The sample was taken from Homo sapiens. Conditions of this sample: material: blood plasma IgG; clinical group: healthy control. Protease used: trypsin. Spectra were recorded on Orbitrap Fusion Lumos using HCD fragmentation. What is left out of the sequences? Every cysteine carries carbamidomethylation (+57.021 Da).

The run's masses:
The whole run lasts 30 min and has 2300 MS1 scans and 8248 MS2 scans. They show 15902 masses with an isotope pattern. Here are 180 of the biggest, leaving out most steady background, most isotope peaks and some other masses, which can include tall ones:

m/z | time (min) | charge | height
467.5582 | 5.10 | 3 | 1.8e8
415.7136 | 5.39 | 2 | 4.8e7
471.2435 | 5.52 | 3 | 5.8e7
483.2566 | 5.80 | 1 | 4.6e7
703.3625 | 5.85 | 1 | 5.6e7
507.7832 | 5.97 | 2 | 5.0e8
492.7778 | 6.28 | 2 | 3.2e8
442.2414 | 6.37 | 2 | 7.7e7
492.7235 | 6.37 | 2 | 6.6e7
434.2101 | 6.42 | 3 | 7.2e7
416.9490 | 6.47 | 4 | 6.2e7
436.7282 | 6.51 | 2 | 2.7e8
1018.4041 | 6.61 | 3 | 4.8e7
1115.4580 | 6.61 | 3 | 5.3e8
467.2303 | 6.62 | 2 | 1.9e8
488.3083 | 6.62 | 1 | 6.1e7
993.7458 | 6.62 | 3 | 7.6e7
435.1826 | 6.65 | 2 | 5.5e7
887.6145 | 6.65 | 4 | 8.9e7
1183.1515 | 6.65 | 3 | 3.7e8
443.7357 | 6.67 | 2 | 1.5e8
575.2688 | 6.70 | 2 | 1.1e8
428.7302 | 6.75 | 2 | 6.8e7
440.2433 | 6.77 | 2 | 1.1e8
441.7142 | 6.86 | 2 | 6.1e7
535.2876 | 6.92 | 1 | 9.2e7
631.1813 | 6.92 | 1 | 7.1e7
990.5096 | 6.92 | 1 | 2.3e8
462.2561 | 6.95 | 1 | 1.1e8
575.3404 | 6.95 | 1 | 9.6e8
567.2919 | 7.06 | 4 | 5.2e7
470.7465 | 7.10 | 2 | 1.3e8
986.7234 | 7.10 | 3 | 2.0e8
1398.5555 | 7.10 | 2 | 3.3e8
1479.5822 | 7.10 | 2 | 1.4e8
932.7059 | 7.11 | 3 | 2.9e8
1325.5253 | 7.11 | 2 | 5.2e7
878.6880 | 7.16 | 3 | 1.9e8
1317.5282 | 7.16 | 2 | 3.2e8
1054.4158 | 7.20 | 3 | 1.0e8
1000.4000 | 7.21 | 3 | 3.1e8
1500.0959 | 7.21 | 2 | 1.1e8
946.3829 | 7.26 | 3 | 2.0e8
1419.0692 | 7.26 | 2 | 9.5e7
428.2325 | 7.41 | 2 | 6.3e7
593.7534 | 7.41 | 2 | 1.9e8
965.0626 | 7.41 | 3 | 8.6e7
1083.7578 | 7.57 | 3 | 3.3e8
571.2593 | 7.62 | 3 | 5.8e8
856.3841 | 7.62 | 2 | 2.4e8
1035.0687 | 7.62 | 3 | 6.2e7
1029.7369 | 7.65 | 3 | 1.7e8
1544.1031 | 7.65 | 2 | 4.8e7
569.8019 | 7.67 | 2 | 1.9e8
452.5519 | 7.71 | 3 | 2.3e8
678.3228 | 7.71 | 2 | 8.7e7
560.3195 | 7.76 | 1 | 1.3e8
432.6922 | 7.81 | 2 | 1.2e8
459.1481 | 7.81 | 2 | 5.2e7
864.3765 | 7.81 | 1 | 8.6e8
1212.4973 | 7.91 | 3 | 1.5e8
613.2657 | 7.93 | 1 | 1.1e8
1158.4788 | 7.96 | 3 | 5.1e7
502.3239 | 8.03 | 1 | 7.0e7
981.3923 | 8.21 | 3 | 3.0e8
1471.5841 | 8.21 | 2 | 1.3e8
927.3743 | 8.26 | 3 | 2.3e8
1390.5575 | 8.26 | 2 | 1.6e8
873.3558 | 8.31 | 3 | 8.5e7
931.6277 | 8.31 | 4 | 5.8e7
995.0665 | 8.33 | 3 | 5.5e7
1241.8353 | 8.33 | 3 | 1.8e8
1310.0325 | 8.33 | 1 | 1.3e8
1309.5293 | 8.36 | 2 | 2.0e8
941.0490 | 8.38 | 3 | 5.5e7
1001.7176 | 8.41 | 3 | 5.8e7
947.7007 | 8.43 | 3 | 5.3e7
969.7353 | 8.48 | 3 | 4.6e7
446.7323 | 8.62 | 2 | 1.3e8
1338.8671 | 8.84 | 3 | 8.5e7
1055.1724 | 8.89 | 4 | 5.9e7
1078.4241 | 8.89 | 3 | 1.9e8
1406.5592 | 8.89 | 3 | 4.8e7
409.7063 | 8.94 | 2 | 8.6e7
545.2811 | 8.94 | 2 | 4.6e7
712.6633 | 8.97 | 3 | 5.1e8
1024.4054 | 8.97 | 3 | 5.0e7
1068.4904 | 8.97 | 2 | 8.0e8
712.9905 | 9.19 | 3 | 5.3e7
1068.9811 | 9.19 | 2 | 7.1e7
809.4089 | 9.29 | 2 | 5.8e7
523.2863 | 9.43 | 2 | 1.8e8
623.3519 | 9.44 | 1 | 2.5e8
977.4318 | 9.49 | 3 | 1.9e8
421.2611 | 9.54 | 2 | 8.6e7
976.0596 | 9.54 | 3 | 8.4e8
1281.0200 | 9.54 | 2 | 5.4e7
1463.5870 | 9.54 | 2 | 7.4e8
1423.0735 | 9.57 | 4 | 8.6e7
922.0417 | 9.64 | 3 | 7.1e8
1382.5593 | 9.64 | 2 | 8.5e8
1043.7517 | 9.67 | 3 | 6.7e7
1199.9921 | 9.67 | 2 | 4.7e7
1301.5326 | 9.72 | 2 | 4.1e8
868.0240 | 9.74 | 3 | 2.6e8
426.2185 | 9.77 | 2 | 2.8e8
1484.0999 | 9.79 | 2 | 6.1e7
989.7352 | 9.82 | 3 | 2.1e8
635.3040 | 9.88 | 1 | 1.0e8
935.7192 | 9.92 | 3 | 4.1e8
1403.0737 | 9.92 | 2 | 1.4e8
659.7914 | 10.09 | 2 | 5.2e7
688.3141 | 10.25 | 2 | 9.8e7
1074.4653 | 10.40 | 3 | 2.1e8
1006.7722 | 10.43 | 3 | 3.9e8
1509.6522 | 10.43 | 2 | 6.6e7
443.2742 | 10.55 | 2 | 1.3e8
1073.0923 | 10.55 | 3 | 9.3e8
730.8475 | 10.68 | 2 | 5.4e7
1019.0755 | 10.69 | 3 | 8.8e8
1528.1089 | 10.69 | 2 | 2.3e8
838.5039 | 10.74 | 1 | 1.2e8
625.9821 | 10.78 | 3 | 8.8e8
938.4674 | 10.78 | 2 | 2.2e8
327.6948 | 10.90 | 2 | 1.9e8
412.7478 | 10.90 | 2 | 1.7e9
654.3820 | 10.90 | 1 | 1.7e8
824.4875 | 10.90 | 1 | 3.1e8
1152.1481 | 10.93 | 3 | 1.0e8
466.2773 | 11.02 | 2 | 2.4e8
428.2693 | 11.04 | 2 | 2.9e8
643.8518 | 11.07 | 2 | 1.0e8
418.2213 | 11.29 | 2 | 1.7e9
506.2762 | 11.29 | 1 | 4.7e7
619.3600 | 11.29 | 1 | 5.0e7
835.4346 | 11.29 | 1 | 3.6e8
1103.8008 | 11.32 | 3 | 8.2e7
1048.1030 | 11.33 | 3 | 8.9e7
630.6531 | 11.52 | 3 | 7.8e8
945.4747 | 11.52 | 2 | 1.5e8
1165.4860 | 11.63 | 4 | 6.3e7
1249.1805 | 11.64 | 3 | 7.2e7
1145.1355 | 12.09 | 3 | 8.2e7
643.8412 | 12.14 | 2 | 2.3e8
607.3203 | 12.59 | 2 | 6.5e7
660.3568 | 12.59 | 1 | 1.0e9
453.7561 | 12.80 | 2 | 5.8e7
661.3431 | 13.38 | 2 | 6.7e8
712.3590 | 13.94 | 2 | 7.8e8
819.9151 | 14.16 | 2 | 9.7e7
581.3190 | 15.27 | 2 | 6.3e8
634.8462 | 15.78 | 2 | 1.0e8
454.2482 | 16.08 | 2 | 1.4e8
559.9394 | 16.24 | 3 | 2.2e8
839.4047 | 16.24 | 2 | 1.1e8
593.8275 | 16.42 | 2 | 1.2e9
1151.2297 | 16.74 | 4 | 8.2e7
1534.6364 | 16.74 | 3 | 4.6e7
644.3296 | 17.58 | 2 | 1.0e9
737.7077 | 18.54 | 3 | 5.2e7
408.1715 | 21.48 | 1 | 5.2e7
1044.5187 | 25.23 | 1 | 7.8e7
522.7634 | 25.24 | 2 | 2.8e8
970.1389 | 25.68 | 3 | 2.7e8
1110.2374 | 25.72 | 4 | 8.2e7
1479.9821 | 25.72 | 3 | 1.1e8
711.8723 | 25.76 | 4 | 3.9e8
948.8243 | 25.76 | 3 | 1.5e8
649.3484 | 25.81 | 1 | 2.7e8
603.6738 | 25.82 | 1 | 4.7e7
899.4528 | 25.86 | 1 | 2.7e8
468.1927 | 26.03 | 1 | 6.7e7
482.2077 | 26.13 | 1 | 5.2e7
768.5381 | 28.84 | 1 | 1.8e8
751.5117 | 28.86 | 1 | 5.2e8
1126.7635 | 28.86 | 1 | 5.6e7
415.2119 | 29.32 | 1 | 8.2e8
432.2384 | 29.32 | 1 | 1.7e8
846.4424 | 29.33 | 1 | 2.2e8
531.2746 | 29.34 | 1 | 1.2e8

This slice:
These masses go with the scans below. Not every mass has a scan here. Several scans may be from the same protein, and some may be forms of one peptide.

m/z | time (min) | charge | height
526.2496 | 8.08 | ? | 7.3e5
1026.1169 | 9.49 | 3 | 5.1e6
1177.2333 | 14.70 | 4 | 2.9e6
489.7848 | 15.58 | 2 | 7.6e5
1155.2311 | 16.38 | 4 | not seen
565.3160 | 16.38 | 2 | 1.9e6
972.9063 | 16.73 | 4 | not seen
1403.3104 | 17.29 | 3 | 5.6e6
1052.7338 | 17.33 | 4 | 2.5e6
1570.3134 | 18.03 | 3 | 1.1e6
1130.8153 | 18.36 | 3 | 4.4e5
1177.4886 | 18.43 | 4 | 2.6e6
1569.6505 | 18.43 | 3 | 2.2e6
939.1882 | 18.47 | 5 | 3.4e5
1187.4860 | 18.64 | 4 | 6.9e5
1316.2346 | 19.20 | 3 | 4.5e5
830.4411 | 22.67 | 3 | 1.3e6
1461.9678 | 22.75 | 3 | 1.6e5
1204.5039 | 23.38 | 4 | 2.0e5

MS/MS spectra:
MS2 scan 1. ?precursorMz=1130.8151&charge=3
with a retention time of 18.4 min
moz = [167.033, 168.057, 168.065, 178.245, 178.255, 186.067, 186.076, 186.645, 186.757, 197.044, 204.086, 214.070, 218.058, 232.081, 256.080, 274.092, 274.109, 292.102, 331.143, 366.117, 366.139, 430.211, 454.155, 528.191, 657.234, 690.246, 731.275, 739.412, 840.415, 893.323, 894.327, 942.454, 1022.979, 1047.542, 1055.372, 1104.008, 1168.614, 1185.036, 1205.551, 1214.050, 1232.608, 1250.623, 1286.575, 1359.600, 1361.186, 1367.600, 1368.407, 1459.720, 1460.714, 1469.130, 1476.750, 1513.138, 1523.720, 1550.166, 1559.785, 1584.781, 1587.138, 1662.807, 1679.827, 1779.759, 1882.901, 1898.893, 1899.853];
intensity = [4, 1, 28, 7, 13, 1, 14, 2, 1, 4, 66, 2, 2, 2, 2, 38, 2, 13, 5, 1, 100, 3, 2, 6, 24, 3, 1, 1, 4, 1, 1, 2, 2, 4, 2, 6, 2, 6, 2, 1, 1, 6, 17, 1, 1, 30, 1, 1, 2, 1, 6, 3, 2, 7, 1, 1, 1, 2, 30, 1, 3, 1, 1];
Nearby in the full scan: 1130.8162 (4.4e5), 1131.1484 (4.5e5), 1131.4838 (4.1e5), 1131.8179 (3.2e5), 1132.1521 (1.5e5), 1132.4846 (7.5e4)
Ions assigned:
1047.542,y9
218.058,b2 +CG
331.143,b3 +L
430.211,b4 +V
739.412,b7 +PVL
168.065,HexNAc-2H2O
186.076,HexNAc-H2O
204.086,HexNAc
274.092,NeuAc-H2O
292.102,NeuAc
366.139,HexHexNAc
528.191,Hex2HexNAc
657.234,HexHexNAcNeuAc
840.415,Y1^2
1022.979,Y3^2
1104.008,Y4^2
1185.036,Y5^2
1476.750,Y0
1679.827,Y1
1882.901,Y2
Likeliest peptide: CGLVPVLAENYN(+1913.68)K (90%)
Source protein: Serotransferrin (TF, P02787)

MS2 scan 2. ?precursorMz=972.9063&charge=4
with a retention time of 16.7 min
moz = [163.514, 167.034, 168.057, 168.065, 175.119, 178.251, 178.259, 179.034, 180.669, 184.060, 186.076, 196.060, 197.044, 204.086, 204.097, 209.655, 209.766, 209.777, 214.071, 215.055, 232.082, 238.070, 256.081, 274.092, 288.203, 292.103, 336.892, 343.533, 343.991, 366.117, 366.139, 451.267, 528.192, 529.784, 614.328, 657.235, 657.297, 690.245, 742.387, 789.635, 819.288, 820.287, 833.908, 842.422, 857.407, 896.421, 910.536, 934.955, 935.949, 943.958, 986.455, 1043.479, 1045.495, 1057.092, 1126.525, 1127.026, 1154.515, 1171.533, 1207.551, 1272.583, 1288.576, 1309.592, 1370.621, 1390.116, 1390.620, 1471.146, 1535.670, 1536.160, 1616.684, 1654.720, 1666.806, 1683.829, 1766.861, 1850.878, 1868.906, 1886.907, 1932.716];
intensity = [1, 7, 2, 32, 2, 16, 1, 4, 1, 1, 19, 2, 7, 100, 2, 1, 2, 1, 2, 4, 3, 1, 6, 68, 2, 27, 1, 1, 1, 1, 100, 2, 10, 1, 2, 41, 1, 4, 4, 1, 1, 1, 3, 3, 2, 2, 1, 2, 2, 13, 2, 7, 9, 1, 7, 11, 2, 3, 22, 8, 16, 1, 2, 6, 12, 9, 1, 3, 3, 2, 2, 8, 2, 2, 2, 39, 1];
Ions assigned:
175.119,y1 +R
288.203,y2 +L
451.267,y3 +Y
614.328,y4 +Y
742.387,y5 +Q
857.407,y6 +D
986.455,y7 +E
1043.479,y8 +G
1171.533,y9 +Q
1272.583,y10 +T
1154.515,y9-NH3
168.065,HexNAc-2H2O
186.076,HexNAc-H2O
204.086,HexNAc
274.092,NeuAc-H2O
292.103,NeuAc
366.139,HexHexNAc
528.192,Hex2HexNAc
657.235,HexHexNAcNeuAc
842.422,Y0^2
943.958,Y1^2
1045.495,Y2^2
1126.525,Y3^2
1207.551,Y4^2
1288.576,Y5^2
1683.829,Y0
1886.907,Y1
1127.026,Y3^2 13C
Likeliest peptide: LAN(+2204.77)LTQGEDQYYLR (90%)
Source protein: Clusterin (CLU, P10909)

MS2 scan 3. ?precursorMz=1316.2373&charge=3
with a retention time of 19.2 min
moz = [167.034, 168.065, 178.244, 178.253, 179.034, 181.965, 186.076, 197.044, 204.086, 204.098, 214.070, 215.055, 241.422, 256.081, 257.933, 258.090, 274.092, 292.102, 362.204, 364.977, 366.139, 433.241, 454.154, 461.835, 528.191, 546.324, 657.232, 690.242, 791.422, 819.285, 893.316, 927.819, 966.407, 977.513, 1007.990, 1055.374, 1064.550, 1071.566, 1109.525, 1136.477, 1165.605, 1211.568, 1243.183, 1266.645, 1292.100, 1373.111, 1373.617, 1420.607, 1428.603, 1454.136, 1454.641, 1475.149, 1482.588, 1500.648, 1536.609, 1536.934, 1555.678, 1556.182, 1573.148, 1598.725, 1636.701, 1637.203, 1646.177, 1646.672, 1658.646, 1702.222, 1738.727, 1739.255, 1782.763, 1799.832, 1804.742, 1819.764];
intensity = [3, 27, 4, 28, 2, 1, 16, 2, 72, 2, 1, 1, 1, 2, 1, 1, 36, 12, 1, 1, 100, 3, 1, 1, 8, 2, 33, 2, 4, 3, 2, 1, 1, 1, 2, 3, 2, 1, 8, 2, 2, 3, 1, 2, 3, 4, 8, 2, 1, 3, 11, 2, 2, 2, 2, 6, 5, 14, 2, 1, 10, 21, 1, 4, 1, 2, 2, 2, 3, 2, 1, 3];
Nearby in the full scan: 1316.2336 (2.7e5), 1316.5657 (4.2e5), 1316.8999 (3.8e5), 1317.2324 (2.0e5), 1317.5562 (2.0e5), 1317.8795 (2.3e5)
Ions assigned:
362.204,y3 +NTK
433.241,y4 +A
546.324,y5 +L
791.422,y8 +SSA
977.513,y10 +SV
1064.550,y11 +S
1165.605,y12 +T
1266.645,y13 +T
168.065,HexNAc-2H2O
186.076,HexNAc-H2O
204.086,HexNAc
366.139,HexHexNAc
528.191,Hex2HexNAc
1007.990,Y0^2
1109.525,Y1^2
1292.100,Y3^2
1373.111,Y4^2
1454.136,Y5^2
1373.617,Y4^2 13C
Likeliest peptide: VIDFNCTTSSVSSALANTK, glycosylated (about 1931 Da of glycan, composition uncertain), taking the precursor as the M+1 isotope peak (90%)
Source protein: Histidine-rich glycoprotein (HRG, P04196)

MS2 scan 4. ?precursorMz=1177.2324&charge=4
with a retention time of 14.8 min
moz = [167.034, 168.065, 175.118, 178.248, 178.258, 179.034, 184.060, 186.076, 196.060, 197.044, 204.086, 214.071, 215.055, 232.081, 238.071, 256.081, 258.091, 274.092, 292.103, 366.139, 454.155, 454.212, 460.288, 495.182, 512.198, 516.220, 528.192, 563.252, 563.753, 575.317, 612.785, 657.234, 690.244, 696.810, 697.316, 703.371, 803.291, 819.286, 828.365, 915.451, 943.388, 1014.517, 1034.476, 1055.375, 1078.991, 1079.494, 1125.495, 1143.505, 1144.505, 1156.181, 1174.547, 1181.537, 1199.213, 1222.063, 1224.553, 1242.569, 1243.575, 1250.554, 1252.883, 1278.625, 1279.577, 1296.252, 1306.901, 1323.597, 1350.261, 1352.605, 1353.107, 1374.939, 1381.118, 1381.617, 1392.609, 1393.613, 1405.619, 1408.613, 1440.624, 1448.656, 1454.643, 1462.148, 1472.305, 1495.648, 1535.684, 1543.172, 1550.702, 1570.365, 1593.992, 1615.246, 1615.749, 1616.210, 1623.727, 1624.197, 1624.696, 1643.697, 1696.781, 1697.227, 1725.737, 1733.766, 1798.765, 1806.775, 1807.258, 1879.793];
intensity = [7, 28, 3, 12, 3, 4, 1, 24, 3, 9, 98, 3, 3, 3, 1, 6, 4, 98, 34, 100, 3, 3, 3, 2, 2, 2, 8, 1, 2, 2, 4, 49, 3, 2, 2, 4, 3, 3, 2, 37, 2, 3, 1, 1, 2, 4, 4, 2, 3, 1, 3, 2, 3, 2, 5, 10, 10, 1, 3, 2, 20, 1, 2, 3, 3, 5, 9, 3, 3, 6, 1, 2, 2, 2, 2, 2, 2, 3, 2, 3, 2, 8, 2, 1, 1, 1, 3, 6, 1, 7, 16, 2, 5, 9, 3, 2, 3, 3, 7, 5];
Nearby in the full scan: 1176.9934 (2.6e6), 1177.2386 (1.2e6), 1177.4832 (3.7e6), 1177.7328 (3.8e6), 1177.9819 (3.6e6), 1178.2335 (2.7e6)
Ions assigned: none made
Likeliest peptide: unidentified

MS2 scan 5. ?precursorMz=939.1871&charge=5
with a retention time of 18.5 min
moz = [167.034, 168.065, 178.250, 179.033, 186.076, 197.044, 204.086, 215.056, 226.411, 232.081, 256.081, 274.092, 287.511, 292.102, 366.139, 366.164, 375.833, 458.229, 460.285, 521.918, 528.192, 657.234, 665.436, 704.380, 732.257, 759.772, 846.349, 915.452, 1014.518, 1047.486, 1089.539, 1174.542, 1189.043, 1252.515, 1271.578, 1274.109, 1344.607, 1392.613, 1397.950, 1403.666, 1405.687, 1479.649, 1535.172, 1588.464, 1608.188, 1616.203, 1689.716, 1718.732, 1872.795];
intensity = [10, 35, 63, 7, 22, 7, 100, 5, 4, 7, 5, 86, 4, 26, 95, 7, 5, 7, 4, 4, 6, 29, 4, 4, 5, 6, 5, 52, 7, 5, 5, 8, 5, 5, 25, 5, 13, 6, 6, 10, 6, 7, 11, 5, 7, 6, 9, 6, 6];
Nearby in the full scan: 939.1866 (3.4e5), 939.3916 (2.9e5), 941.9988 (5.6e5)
Ions assigned:
460.285,y4
915.452,y8
458.229,y8^2
1014.518,y9 +V
1174.542,y10 +C
1392.613,y12 +SM
1479.649,y13 +S
168.065,HexNAc-2H2O
186.076,HexNAc-H2O
204.086,HexNAc
274.092,NeuAc-H2O
292.102,NeuAc
366.139,HexHexNAc
528.192,Hex2HexNAc
657.234,HexHexNAcNeuAc
1271.578,Y1^2
1344.607,Y1+Fuc^2
1535.172,Y4^2
1616.203,Y5^2
Likeliest peptide: GLTFQQN(+2350.83)ASSMCVPDQDTAIR selected as M+2 (90%)
Source protein: Immunoglobulin heavy constant mu (IGHM, P01871) (or a close relative)

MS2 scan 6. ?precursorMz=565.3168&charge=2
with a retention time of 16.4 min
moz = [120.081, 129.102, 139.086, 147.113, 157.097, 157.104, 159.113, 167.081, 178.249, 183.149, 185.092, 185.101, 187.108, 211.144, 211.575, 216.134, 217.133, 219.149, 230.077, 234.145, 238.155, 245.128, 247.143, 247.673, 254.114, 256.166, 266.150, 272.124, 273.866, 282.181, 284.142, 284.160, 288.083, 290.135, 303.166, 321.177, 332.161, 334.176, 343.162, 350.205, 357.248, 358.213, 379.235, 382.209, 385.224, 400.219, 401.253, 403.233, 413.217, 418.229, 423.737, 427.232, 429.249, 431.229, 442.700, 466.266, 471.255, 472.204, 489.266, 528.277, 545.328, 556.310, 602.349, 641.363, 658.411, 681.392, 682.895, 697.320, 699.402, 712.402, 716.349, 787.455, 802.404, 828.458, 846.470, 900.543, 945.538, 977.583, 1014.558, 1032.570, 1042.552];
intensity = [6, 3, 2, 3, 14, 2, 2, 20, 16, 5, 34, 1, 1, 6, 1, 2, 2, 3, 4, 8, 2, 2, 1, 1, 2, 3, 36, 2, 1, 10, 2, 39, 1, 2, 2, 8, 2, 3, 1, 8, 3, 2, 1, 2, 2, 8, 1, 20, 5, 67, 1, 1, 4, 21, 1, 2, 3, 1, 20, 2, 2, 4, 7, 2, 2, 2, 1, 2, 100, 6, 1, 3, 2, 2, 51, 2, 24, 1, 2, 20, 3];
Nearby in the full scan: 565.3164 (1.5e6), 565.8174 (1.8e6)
Ions assigned:
147.113,y1 +K
234.145,y2 +S
321.177,y3 +S
418.229,y4 +P
489.266,y5 +A
602.349,y6 +L
699.402,y7 +P
350.205,y7^2
846.470,y8 +F
423.737,y8^2
945.538,y9 +V
1032.570,y10 +S
185.092,b2 +PS
284.160,b3 +V
431.229,b4 +F
528.277,b5 +P
641.363,b6 +L
712.402,b7 +A
129.102,y1-H2O
216.134,y2-H2O
303.166,y3-H2O
400.219,y4-H2O
471.255,y5-H2O
681.392,y7-H2O
828.458,y8-H2O
1014.558,y10-H2O
167.081,b2-H2O
266.150,b3-H2O
413.217,b4-H2O
157.097,a2
256.166,a3
403.233,a4
556.310,precursor-H2O^2
159.113,internal SV-CO
183.149,internal PL-CO
187.108,internal SV
211.144,internal PL
217.133,internal FP-CO
219.149,internal VF-CO
245.128,internal FP
247.143,internal VF
254.114,internal PSS-H2O
272.124,internal PSS
282.181,internal PLA
334.176,internal SVF
343.162,internal APSS
358.213,internal FPL
379.235,internal PLAP
429.249,internal FPLA
466.266,internal PLAPS
120.081,immonium F
Likeliest peptide: PSVFPLAPSSK (99%)
Source protein: Immunoglobulin gamma-1 heavy chain (P0DOX5) (or a close relative)

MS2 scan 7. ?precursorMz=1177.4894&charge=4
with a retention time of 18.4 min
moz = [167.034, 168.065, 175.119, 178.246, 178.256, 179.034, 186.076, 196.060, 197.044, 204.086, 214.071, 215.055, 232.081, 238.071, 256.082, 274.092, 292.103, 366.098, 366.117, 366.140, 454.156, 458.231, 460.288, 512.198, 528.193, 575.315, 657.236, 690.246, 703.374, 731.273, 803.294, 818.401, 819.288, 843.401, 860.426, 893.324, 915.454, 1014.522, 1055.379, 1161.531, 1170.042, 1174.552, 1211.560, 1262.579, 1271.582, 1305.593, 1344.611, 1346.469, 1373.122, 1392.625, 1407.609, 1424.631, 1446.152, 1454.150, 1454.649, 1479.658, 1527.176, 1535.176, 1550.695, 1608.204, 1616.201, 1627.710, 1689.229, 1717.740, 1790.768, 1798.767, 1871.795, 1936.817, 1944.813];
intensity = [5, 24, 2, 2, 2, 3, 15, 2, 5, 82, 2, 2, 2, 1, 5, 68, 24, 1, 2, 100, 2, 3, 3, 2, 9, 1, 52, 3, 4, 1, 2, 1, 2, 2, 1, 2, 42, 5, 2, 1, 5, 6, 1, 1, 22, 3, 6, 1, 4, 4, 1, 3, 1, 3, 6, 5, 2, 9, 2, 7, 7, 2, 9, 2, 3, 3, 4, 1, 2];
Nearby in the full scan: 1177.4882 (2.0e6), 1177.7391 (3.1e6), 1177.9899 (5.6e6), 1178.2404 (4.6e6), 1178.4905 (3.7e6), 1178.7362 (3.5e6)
Ions assigned:
175.119,y1 +R
460.288,y4 +TAI
575.315,y5 +D
703.374,y6 +Q
818.401,y7 +D
915.454,y8 +P
458.231,y8^2
1014.522,y9 +V
1174.552,y10 +C
1305.593,y11 +M
1392.625,y12 +S
1479.658,y13 +S
1550.695,y14 +A
860.426,b8
1424.631,b13
843.401,b8-NH3
1407.609,b13-NH3
168.065,HexNAc-2H2O
186.076,HexNAc-H2O
204.086,HexNAc
274.092,NeuAc-H2O
292.103,NeuAc
366.140,HexHexNAc
512.198,HexHexNAcFuc
528.193,Hex2HexNAc
657.236,HexHexNAcNeuAc
1170.042,Y0^2
1271.582,Y1^2
1344.611,Y1+Fuc^2
1373.122,Y2^2
1446.152,Y2+Fuc^2
1454.150,Y3^2
1535.176,Y4^2
1616.201,Y5^2
1454.649,Y3^2 13C
Likeliest peptide: GLTFQQNASSMCVPDQDTAIR plus an N-glycan near 2368 Da; its composition is open (90%)
Source protein: Immunoglobulin heavy constant mu (IGHM, P01871) (or a close relative)

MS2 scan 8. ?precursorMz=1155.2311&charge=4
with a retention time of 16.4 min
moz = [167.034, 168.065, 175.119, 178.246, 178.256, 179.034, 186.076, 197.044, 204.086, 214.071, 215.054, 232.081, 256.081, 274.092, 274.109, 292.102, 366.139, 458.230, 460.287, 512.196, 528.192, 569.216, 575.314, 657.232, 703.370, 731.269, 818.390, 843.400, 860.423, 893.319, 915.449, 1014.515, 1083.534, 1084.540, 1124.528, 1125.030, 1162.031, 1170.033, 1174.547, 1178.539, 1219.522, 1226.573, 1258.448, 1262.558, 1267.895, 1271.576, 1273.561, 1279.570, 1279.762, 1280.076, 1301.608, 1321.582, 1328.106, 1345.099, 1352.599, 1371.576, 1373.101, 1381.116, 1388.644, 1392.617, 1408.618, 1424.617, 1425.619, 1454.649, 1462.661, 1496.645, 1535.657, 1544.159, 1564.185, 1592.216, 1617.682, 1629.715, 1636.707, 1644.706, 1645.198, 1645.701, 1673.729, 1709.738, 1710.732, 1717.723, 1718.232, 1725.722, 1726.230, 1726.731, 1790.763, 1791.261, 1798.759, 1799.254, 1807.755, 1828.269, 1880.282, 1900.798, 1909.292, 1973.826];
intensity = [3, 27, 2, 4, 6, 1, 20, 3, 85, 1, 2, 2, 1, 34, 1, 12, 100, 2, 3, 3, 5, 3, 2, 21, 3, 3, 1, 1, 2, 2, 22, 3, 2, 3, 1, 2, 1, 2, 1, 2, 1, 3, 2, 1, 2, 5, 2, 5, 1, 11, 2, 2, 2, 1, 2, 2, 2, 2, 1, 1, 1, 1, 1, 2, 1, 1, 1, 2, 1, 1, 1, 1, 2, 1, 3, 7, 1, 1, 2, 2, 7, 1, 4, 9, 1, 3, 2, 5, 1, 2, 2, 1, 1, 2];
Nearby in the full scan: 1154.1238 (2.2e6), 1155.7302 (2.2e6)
Ions assigned:
175.119,y1 +R
460.287,y4 +TAI
575.314,y5 +D
703.370,y6 +Q
818.390,y7 +D
915.449,y8 +P
458.230,y8^2
1014.515,y9 +V
1174.547,y10 +C
1392.617,y12 +SM
860.423,b8
1424.617,b13
1636.707,b15 +PD
843.400,b8-NH3
168.065,HexNAc-2H2O
186.076,HexNAc-H2O
204.086,HexNAc
274.092,NeuAc-H2O
292.102,NeuAc
366.139,HexHexNAc
528.192,Hex2HexNAc
657.232,HexHexNAcNeuAc
1170.033,Y0^2
1271.576,Y1^2
1373.101,Y2^2
1425.619,b13 13C
Likeliest peptide: GLTFQQNASSMCVPDQDTAIR plus an N-glycan near 2279 Da; its composition is open (90%)
Source protein: Immunoglobulin heavy constant mu (IGHM, P01871) (or a close relative)

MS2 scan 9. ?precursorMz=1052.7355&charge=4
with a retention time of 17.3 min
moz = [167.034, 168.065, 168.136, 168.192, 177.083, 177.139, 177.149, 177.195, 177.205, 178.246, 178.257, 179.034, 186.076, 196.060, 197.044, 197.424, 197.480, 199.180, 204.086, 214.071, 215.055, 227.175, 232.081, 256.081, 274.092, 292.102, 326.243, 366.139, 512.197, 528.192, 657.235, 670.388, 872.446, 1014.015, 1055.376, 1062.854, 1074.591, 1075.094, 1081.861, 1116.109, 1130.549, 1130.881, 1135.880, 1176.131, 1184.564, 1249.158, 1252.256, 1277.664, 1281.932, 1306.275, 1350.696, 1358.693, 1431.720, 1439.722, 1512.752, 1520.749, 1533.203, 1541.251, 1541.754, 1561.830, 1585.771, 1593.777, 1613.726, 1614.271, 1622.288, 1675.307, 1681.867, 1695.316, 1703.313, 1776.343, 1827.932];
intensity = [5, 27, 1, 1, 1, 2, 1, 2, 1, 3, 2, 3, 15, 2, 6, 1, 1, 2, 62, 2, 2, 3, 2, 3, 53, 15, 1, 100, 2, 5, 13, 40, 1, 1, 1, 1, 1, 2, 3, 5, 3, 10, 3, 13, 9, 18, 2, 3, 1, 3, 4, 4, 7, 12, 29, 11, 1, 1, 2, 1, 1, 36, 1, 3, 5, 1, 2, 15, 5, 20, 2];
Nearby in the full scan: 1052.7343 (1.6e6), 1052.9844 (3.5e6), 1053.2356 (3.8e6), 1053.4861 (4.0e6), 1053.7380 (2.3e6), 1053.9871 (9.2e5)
Ions assigned:
670.388,y6
872.446,y8 +SD
227.175,b2 +II
326.243,b3 +V
199.180,a2
168.065,HexNAc-2H2O
186.076,HexNAc-H2O
204.086,HexNAc
274.092,NeuAc-H2O
292.102,NeuAc
366.139,HexHexNAc
512.197,HexHexNAcFuc
528.192,Hex2HexNAc
657.235,HexHexNAcNeuAc
1074.591,Y0^2
1176.131,Y1^2
1249.158,Y1+Fuc^2
1277.664,Y2^2
1350.696,Y2+Fuc^2
1358.693,Y3^2
1439.722,Y4^2
1520.749,Y5^2
1075.094,Y0^2 13C
Likeliest peptide: IIVPLNNREN(+2059.73)ISDPTSPLR (90%)
Source protein: Immunoglobulin J chain (JCHAIN, P01591)

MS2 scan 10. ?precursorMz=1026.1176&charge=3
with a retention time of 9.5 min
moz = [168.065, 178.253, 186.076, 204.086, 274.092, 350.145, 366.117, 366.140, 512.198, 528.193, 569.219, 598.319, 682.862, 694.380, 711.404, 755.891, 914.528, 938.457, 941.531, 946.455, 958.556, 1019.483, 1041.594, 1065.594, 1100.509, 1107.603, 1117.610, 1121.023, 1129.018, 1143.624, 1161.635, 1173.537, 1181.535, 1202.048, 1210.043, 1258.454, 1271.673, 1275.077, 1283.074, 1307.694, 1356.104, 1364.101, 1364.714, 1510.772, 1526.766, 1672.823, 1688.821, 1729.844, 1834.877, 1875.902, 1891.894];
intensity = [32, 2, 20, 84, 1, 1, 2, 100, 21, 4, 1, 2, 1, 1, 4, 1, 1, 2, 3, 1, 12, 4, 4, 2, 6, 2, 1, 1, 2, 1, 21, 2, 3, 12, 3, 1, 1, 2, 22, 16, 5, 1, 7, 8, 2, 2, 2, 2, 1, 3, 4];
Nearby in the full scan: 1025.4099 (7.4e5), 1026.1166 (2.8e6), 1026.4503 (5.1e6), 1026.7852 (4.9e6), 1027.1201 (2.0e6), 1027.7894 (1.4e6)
Ions assigned:
598.319,b6
711.404,b7 +I
694.380,b7-NH3
168.065,HexNAc-2H2O
186.076,HexNAc-H2O
204.086,HexNAc
366.140,HexHexNAc
512.198,HexHexNAcFuc
528.193,Hex2HexNAc
682.862,Y2^2
755.891,Y2+Fuc^2
958.556,Y0
1161.635,Y1
1307.694,Y1+Fuc
1364.714,Y2
1510.772,Y2+Fuc
1526.766,Y3
1688.821,Y4
Likeliest peptide: TPLTANITK, glycosylated (about 2118 Da of glycan, composition uncertain) (90%)
Source protein: Immunoglobulin alpha-2 heavy chain (P0DOX2) (or a close relative)

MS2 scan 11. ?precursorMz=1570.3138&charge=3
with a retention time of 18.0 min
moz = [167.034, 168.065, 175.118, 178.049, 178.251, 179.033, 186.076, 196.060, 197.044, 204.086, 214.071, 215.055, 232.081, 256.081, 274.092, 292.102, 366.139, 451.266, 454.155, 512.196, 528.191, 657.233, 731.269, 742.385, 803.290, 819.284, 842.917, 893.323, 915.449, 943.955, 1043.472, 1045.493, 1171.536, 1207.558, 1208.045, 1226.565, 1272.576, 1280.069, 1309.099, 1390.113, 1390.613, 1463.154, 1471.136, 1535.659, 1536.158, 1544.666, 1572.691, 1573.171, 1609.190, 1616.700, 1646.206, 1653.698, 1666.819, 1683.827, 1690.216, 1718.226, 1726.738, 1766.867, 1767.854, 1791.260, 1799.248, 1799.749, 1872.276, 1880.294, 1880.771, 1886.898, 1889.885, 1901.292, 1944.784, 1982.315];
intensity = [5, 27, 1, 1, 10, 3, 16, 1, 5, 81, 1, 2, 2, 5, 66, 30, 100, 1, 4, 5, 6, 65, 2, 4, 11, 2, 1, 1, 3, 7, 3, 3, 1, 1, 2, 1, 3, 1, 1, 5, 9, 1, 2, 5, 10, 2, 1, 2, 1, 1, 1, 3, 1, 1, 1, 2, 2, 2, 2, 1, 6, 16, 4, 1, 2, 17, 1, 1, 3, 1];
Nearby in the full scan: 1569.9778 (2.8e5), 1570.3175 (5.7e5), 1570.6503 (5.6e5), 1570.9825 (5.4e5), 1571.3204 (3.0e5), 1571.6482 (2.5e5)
Ions assigned:
175.118,y1 +R
451.266,y3 +YL
742.385,y5 +QY
1043.472,y8 +GED
1171.536,y9 +Q
1272.576,y10 +T
168.065,HexNAc-2H2O
186.076,HexNAc-H2O
204.086,HexNAc
274.092,NeuAc-H2O
292.102,NeuAc
366.139,HexHexNAc
512.196,HexHexNAcFuc
528.191,Hex2HexNAc
657.233,HexHexNAcNeuAc
943.955,Y1^2
1045.493,Y2^2
1207.558,Y4^2
1683.827,Y0
1886.898,Y1
Likeliest peptide: LANLTQGEDQYYLR, glycosylated (about 3024 Da of glycan, composition uncertain), taking the precursor as the M+1 isotope peak (90%)
Source protein: Clusterin (CLU, P10909)

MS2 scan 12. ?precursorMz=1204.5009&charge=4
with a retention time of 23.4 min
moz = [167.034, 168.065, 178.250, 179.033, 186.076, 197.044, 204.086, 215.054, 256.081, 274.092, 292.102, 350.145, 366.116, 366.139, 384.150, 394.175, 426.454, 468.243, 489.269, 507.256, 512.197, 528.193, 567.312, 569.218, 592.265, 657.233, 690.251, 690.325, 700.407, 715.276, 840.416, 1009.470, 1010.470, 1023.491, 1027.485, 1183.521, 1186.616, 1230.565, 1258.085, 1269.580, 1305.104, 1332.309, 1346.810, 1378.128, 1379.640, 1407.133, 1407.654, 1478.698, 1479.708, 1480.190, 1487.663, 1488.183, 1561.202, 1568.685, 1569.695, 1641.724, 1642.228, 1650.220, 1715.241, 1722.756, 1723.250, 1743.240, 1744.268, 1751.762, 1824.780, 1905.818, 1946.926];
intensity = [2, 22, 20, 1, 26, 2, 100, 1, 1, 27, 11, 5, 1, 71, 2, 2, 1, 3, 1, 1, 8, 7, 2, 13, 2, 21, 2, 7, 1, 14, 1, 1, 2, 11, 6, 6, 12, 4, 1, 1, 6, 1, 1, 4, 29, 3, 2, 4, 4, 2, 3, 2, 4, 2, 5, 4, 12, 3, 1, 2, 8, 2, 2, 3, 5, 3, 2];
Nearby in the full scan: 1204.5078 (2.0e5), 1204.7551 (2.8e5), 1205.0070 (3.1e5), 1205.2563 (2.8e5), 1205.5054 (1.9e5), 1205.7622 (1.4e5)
Ions assigned:
394.175,y3 +SCK
507.256,y4 +L
1023.491,y9
1183.521,y10 +C
592.265,y10^2
1379.640,y12 +PV
690.325,y12^2
1478.698,y13 +V
1027.485,b9
1009.470,b9-H2O
168.065,HexNAc-2H2O
186.076,HexNAc-H2O
204.086,HexNAc
274.092,NeuAc-H2O
292.102,NeuAc
366.139,HexHexNAc
512.197,HexHexNAcFuc
528.193,Hex2HexNAc
657.233,HexHexNAcNeuAc
1305.104,Y1^2
1378.128,Y1+Fuc^2
1487.663,Y3^2
1568.685,Y4^2
468.243,internal PQLE
567.312,internal PQLEV
1479.708,y13 13C
Likeliest peptide: NVSCPQLEVPVCPSGFQLSCK with an N-glycan of about 2409 Da, composition not settled (90%)
Source protein: von Willebrand factor (VWF, P04275)

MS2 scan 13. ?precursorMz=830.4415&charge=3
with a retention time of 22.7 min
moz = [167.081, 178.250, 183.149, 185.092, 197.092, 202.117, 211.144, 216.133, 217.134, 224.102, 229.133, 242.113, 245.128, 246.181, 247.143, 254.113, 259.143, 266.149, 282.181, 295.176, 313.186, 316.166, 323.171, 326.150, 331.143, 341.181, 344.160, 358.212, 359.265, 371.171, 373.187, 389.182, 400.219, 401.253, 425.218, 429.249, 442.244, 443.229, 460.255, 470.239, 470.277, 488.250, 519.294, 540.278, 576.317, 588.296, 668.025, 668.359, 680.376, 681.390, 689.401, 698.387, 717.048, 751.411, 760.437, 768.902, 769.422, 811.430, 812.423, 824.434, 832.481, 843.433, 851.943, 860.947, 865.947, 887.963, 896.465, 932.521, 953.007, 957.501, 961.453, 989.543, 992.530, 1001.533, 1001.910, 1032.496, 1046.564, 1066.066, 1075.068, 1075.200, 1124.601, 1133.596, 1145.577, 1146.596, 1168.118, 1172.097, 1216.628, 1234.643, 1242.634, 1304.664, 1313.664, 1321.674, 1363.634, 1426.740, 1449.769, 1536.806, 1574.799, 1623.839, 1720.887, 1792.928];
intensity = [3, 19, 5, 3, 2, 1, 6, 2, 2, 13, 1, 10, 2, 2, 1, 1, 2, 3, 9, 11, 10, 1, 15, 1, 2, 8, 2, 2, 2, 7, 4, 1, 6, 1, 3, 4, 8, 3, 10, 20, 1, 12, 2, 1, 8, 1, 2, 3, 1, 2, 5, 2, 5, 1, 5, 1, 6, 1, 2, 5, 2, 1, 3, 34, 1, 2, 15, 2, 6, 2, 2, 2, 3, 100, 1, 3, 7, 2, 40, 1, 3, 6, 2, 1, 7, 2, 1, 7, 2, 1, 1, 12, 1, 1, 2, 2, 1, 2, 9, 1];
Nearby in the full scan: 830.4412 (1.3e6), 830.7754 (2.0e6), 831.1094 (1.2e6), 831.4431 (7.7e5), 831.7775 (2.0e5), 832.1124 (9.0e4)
Ions assigned:
246.181,y2 +VK
359.265,y3 +L
519.294,y4 +C
576.317,y5 +G
689.401,y6 +L
760.437,y7 +A
932.521,y9 +TA
989.543,y10 +G
1046.564,y11 +G
1133.596,y12 +S
1234.643,y13 +T
1321.674,y14 +S
1449.769,y15 +K
1536.806,y16 +S
768.902,y16^2
1623.839,y17 +S
812.423,y17^2
1720.887,y18 +P
860.947,y18^2
896.465,y19^2 +A
953.007,y20^2 +L
1001.533,y21^2 +P
1075.068,y22^2 +F
1124.601,y23^2 +V
1168.118,y24^2 +S
811.430,y25^3 +P
242.113,b3 +GPS
341.181,b4 +V
488.250,b5 +F
698.387,b7 +PL
769.422,b8 +A
957.501,b21^2
1172.097,b25^2
851.943,y18-H2O^2
992.530,y21-H2O^2
1066.066,y22-H2O^2
224.102,b3-H2O
323.171,b4-H2O
470.239,b5-H2O
680.376,b7-H2O
751.411,b8-H2O
313.186,a4
460.255,a5
824.434,precursor-H2O^3
167.081,internal PS-H2O
183.149,internal PL-CO
185.092,internal PS
211.144,internal PL
216.133,internal SK
217.134,internal FP-CO
245.128,internal FP
247.143,internal VF
282.181,internal PLA
331.143,internal LGC
358.212,internal FPL
373.187,internal CLV
400.219,internal PSSK
429.249,internal FPLA
588.296,internal PSSKST
Likeliest peptide: GPSVFPLAPSSKSTSGGTAALGCLVK (99%)
Source protein: Immunoglobulin gamma-1 heavy chain (P0DOX5) (or a close relative)

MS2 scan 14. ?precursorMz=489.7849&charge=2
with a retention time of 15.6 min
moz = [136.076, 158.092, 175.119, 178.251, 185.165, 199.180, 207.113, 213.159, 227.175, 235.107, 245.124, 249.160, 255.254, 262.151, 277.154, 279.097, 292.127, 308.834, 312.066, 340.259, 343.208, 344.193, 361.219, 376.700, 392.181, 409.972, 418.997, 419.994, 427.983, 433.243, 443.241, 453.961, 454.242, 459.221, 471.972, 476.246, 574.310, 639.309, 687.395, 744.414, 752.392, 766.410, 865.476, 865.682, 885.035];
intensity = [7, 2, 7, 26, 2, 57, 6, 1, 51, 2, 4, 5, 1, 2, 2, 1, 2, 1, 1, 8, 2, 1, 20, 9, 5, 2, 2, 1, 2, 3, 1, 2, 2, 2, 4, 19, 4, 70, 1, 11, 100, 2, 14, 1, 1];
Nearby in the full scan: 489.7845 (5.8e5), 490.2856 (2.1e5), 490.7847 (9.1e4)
Ions assigned:
262.151,y2 +RS
639.309,y5 +TEF
752.392,y6 +L
376.700,y6^2
865.476,y7 +L
433.243,y7^2
227.175,b2 +LL
340.259,b3 +L
245.124,y2-NH3
199.180,a2
Likeliest peptide: LLLTEFRS (90%)
Source protein: Nibrin (NBN, O60934)

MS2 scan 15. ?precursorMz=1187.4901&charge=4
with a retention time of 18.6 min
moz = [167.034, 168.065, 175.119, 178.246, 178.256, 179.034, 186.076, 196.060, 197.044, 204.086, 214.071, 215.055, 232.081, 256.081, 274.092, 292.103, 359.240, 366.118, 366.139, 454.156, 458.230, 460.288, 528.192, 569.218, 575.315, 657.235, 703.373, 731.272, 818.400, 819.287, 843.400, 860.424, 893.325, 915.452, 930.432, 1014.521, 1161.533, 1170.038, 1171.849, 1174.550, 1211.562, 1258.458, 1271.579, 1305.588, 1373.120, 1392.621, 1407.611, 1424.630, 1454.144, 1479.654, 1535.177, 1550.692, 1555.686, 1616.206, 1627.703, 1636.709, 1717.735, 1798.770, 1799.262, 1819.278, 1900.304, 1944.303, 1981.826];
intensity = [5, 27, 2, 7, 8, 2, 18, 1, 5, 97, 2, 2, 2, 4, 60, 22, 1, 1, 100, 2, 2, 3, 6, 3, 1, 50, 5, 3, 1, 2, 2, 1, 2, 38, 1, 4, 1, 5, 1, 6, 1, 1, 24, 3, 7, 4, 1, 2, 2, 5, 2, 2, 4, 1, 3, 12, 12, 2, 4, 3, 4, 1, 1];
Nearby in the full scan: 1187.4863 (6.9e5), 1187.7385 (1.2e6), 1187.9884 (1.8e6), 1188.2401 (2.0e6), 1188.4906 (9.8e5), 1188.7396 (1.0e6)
Ions assigned:
175.119,y1 +R
359.240,y3 +AI
460.288,y4 +T
575.315,y5 +D
703.373,y6 +Q
818.400,y7 +D
915.452,y8 +P
458.230,y8^2
1014.521,y9 +V
1174.550,y10 +C
1305.588,y11 +M
1392.621,y12 +S
1479.654,y13 +S
1550.692,y14 +A
860.424,b8
1424.630,b13
1636.709,b15 +PD
843.400,b8-NH3
930.432,b9-NH3
1407.611,b13-NH3
168.065,HexNAc-2H2O
186.076,HexNAc-H2O
204.086,HexNAc
274.092,NeuAc-H2O
292.103,NeuAc
366.139,HexHexNAc
528.192,Hex2HexNAc
657.235,HexHexNAcNeuAc
1170.038,Y0^2
1271.579,Y1^2
1373.120,Y2^2
1454.144,Y3^2
1535.177,Y4^2
1616.206,Y5^2
Likeliest peptide: GLTFQQN(+2407.85)ASSMCVPDQDTAIR (90%)
Source protein: Immunoglobulin heavy constant mu (IGHM, P01871) (or a close relative)

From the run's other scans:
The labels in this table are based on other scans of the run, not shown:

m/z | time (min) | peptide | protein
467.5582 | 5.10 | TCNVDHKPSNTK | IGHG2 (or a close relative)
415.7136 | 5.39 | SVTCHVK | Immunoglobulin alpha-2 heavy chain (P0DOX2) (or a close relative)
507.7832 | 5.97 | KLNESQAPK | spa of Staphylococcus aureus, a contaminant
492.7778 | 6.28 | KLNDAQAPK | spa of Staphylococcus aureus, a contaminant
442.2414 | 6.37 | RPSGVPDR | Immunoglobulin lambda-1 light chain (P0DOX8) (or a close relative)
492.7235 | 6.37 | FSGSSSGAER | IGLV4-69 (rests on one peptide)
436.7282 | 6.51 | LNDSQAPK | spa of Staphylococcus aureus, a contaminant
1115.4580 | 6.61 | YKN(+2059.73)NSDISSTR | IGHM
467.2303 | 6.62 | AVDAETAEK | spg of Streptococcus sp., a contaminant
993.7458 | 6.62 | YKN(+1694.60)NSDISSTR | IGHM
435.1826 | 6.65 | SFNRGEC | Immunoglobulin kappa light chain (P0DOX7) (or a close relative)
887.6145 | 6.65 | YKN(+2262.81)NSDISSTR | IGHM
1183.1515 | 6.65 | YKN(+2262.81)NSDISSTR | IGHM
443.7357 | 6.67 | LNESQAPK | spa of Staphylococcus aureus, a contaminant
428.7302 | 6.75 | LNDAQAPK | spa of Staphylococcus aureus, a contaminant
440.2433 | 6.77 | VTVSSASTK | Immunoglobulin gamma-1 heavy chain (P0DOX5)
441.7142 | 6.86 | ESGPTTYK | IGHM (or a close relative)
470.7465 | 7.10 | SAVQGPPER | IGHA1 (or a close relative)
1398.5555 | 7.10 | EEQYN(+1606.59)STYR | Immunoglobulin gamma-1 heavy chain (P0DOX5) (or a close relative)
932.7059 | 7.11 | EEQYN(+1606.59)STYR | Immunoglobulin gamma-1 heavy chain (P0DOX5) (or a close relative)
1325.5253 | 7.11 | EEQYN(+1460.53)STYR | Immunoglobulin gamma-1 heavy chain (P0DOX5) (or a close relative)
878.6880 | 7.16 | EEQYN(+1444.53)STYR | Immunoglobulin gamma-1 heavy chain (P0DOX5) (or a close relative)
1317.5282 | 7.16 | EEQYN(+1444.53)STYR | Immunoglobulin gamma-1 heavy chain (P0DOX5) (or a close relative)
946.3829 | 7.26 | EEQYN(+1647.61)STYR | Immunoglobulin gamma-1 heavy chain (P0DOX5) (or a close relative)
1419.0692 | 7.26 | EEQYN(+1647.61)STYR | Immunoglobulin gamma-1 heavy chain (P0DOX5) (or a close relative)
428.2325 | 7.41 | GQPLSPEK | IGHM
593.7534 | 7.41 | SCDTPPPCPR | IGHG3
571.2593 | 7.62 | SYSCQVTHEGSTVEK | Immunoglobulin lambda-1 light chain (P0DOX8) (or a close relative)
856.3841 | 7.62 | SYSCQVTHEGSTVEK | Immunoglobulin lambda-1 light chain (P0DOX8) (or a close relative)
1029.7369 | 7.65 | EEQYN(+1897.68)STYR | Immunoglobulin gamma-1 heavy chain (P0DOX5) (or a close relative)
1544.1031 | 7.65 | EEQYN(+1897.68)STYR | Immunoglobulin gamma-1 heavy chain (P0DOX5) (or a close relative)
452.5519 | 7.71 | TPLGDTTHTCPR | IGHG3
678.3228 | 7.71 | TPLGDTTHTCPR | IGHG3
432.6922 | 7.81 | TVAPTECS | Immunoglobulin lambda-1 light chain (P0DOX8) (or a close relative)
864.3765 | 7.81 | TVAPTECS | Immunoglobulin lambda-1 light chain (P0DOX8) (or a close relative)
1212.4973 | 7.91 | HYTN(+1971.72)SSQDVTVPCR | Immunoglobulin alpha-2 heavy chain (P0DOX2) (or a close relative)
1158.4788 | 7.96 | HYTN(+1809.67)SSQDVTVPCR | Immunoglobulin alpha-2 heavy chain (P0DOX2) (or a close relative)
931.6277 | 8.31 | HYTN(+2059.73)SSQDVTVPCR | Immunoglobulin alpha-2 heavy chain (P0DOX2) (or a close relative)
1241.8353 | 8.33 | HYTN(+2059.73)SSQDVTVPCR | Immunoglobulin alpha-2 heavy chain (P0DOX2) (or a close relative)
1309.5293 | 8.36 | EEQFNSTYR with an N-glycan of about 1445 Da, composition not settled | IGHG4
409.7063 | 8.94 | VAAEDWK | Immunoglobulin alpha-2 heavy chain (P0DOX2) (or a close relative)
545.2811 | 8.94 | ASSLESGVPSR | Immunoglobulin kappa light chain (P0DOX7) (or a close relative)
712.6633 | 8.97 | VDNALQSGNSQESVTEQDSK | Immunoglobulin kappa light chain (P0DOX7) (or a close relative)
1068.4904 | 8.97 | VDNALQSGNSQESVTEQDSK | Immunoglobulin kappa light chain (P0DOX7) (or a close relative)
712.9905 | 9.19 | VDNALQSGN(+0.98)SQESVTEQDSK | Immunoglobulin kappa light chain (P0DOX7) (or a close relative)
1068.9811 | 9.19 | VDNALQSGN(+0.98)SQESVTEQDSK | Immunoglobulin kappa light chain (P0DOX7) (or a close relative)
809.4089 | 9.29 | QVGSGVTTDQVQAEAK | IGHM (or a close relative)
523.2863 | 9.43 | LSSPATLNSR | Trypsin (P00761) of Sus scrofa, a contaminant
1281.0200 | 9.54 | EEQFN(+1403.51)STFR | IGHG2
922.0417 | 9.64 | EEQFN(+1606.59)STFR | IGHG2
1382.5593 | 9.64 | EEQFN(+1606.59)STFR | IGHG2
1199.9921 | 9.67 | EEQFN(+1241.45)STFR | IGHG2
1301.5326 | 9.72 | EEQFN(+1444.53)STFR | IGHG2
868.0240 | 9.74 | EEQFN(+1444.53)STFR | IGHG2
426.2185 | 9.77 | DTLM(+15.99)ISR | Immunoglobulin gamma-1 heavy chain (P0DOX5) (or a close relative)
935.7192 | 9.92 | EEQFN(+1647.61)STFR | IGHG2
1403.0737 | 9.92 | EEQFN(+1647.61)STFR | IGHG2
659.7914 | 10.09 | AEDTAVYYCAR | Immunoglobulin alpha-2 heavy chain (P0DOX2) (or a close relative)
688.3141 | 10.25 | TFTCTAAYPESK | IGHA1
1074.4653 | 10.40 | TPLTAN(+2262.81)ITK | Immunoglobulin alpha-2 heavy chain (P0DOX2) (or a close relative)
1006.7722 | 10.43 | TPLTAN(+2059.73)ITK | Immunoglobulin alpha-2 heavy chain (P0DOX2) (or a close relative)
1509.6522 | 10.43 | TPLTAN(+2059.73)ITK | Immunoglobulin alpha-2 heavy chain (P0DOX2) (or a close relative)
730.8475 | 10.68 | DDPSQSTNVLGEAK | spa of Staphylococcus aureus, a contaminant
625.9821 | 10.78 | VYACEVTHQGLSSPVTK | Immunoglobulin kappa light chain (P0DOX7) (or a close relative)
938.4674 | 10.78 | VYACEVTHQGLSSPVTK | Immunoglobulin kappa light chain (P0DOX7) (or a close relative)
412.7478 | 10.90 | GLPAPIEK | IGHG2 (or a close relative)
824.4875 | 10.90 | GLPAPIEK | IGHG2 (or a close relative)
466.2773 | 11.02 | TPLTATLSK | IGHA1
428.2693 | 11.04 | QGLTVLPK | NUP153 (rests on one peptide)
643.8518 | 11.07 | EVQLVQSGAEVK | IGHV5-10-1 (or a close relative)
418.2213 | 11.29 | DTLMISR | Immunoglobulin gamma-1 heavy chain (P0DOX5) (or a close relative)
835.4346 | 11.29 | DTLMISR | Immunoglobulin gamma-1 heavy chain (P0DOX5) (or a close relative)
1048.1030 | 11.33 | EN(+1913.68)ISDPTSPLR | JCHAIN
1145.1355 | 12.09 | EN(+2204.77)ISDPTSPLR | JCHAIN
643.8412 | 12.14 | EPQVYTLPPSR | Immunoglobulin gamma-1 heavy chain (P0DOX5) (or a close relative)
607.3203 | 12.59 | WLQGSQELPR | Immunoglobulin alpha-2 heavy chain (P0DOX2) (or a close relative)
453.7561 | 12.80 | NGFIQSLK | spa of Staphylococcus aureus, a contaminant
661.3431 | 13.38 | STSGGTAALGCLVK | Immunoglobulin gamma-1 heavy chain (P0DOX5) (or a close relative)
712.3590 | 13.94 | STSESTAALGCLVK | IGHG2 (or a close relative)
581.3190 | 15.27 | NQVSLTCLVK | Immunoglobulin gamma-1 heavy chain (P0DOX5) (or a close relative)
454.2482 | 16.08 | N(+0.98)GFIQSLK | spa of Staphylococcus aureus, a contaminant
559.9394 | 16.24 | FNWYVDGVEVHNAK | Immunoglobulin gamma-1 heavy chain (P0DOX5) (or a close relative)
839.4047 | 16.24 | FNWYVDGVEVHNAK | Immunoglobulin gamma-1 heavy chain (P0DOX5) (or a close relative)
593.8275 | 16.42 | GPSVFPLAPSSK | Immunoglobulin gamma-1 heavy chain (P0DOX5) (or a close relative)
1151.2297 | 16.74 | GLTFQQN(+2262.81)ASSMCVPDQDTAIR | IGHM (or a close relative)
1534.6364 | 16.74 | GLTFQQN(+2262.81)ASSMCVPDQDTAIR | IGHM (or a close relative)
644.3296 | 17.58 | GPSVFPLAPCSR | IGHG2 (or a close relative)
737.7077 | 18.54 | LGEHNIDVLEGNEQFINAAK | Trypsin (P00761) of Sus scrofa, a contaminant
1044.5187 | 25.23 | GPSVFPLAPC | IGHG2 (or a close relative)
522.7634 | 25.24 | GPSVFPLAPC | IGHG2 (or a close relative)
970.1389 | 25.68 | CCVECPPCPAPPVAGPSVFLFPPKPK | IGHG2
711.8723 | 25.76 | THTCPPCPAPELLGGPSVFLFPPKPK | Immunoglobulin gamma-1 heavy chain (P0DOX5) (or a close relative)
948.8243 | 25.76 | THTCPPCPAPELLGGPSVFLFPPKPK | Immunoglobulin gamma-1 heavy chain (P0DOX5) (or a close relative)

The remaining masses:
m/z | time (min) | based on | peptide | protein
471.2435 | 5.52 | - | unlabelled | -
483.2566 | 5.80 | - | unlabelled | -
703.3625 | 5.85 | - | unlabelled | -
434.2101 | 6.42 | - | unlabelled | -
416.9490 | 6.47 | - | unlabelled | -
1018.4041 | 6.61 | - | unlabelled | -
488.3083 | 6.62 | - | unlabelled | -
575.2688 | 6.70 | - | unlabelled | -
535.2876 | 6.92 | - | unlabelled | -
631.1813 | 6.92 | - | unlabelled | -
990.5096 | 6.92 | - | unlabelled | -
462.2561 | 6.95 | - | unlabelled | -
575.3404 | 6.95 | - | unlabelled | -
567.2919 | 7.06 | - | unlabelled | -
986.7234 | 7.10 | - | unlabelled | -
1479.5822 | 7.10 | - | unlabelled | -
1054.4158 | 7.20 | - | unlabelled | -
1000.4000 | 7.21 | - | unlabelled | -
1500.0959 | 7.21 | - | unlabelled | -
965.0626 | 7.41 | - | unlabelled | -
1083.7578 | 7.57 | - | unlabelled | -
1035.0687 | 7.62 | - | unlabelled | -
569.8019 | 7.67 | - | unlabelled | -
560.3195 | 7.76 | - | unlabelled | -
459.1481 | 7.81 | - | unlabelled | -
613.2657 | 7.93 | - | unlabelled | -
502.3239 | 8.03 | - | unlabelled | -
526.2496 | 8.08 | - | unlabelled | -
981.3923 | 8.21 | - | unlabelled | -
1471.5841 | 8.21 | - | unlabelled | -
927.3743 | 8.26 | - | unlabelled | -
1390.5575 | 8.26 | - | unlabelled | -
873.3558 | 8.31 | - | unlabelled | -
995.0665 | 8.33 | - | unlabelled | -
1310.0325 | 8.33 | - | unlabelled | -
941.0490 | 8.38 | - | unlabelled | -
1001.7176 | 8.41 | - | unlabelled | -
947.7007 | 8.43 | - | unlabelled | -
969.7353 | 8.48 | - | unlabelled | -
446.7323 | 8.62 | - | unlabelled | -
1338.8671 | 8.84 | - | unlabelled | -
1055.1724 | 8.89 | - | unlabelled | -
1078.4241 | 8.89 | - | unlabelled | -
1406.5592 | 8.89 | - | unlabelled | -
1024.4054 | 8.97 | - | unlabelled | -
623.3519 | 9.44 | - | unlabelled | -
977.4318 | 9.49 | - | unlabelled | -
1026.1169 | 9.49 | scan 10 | TPLTANITK carrying about 2118 Da of N-glycan of unsettled composition | Immunoglobulin alpha-2 heavy chain (P0DOX2) (or a close relative)
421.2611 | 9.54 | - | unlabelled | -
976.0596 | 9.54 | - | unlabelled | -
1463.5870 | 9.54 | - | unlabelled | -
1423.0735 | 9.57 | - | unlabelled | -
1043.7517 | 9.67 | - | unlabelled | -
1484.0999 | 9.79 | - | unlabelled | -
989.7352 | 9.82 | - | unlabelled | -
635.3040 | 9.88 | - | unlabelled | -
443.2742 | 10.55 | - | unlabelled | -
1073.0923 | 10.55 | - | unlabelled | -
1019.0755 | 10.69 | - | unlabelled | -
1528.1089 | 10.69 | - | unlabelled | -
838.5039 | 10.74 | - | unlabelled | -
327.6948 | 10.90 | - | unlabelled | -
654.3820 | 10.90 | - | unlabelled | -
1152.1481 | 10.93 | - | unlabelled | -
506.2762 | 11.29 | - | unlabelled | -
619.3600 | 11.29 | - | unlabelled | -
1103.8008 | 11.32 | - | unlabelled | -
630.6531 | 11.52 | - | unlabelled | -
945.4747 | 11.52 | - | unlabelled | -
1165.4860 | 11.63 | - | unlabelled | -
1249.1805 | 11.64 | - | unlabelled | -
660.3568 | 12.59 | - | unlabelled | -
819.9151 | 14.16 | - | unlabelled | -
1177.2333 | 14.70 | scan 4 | unlabelled | -
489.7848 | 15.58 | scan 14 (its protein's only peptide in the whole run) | LLLTEFRS | NBN (rests on one peptide)
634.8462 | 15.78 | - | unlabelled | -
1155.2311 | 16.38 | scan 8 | GLTFQQNASSMCVPDQDTAIR, glycosylated (about 2279 Da of glycan, composition uncertain) | IGHM (or a close relative)
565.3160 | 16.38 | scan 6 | PSVFPLAPSSK | Immunoglobulin gamma-1 heavy chain (P0DOX5) (or a close relative)
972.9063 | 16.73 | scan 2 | LAN(+2204.77)LTQGEDQYYLR | CLU
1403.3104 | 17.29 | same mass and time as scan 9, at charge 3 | IIVPLNNREN(+2059.73)ISDPTSPLR | JCHAIN
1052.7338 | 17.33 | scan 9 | IIVPLNNREN(+2059.73)ISDPTSPLR | JCHAIN
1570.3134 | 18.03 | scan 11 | LANLTQGEDQYYLR, glycosylated (about 3024 Da of glycan, composition uncertain), taking the precursor as the M+1 isotope peak | CLU
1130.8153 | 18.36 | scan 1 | CGLVPVLAENYN(+1913.68)K | TF
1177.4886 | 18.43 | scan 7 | GLTFQQNASSMCVPDQDTAIR carrying about 2368 Da of N-glycan of unsettled composition | IGHM (or a close relative)
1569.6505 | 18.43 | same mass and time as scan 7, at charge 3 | GLTFQQNASSMCVPDQDTAIR carrying about 2368 Da of N-glycan of unsettled composition | IGHM (or a close relative)
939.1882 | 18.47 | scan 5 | GLTFQQN(+2350.83)ASSMCVPDQDTAIR selected as M+2 | IGHM (or a close relative)
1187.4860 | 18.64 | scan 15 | GLTFQQN(+2407.85)ASSMCVPDQDTAIR | IGHM (or a close relative)
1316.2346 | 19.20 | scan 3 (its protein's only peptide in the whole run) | VIDFNCTTSSVSSALANTK plus an N-glycan near 1931 Da; its composition is open, taking the precursor as the M+1 isotope peak | HRG (rests on one peptide)
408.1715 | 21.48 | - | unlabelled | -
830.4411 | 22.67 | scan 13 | GPSVFPLAPSSKSTSGGTAALGCLVK | Immunoglobulin gamma-1 heavy chain (P0DOX5) (or a close relative)
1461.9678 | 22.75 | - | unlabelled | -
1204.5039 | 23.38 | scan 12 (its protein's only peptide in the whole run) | NVSCPQLEVPVCPSGFQLSCK plus an N-glycan near 2409 Da; its composition is open | VWF (rests on one peptide)
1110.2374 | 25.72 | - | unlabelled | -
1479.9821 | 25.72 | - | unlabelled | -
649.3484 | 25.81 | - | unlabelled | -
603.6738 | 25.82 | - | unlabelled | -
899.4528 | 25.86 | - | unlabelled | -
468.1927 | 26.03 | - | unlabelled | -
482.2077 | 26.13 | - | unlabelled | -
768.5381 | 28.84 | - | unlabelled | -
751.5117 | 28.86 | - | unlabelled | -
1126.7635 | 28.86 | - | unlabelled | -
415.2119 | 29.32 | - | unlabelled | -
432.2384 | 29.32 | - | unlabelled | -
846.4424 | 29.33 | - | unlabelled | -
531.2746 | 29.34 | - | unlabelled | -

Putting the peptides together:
- Scans 6 and 13: 2 peptides of Immunoglobulin gamma-1 heavy chain (P0DOX5). These scans cover residues 124-149 of its 449 residues. Each could also come from a close relative.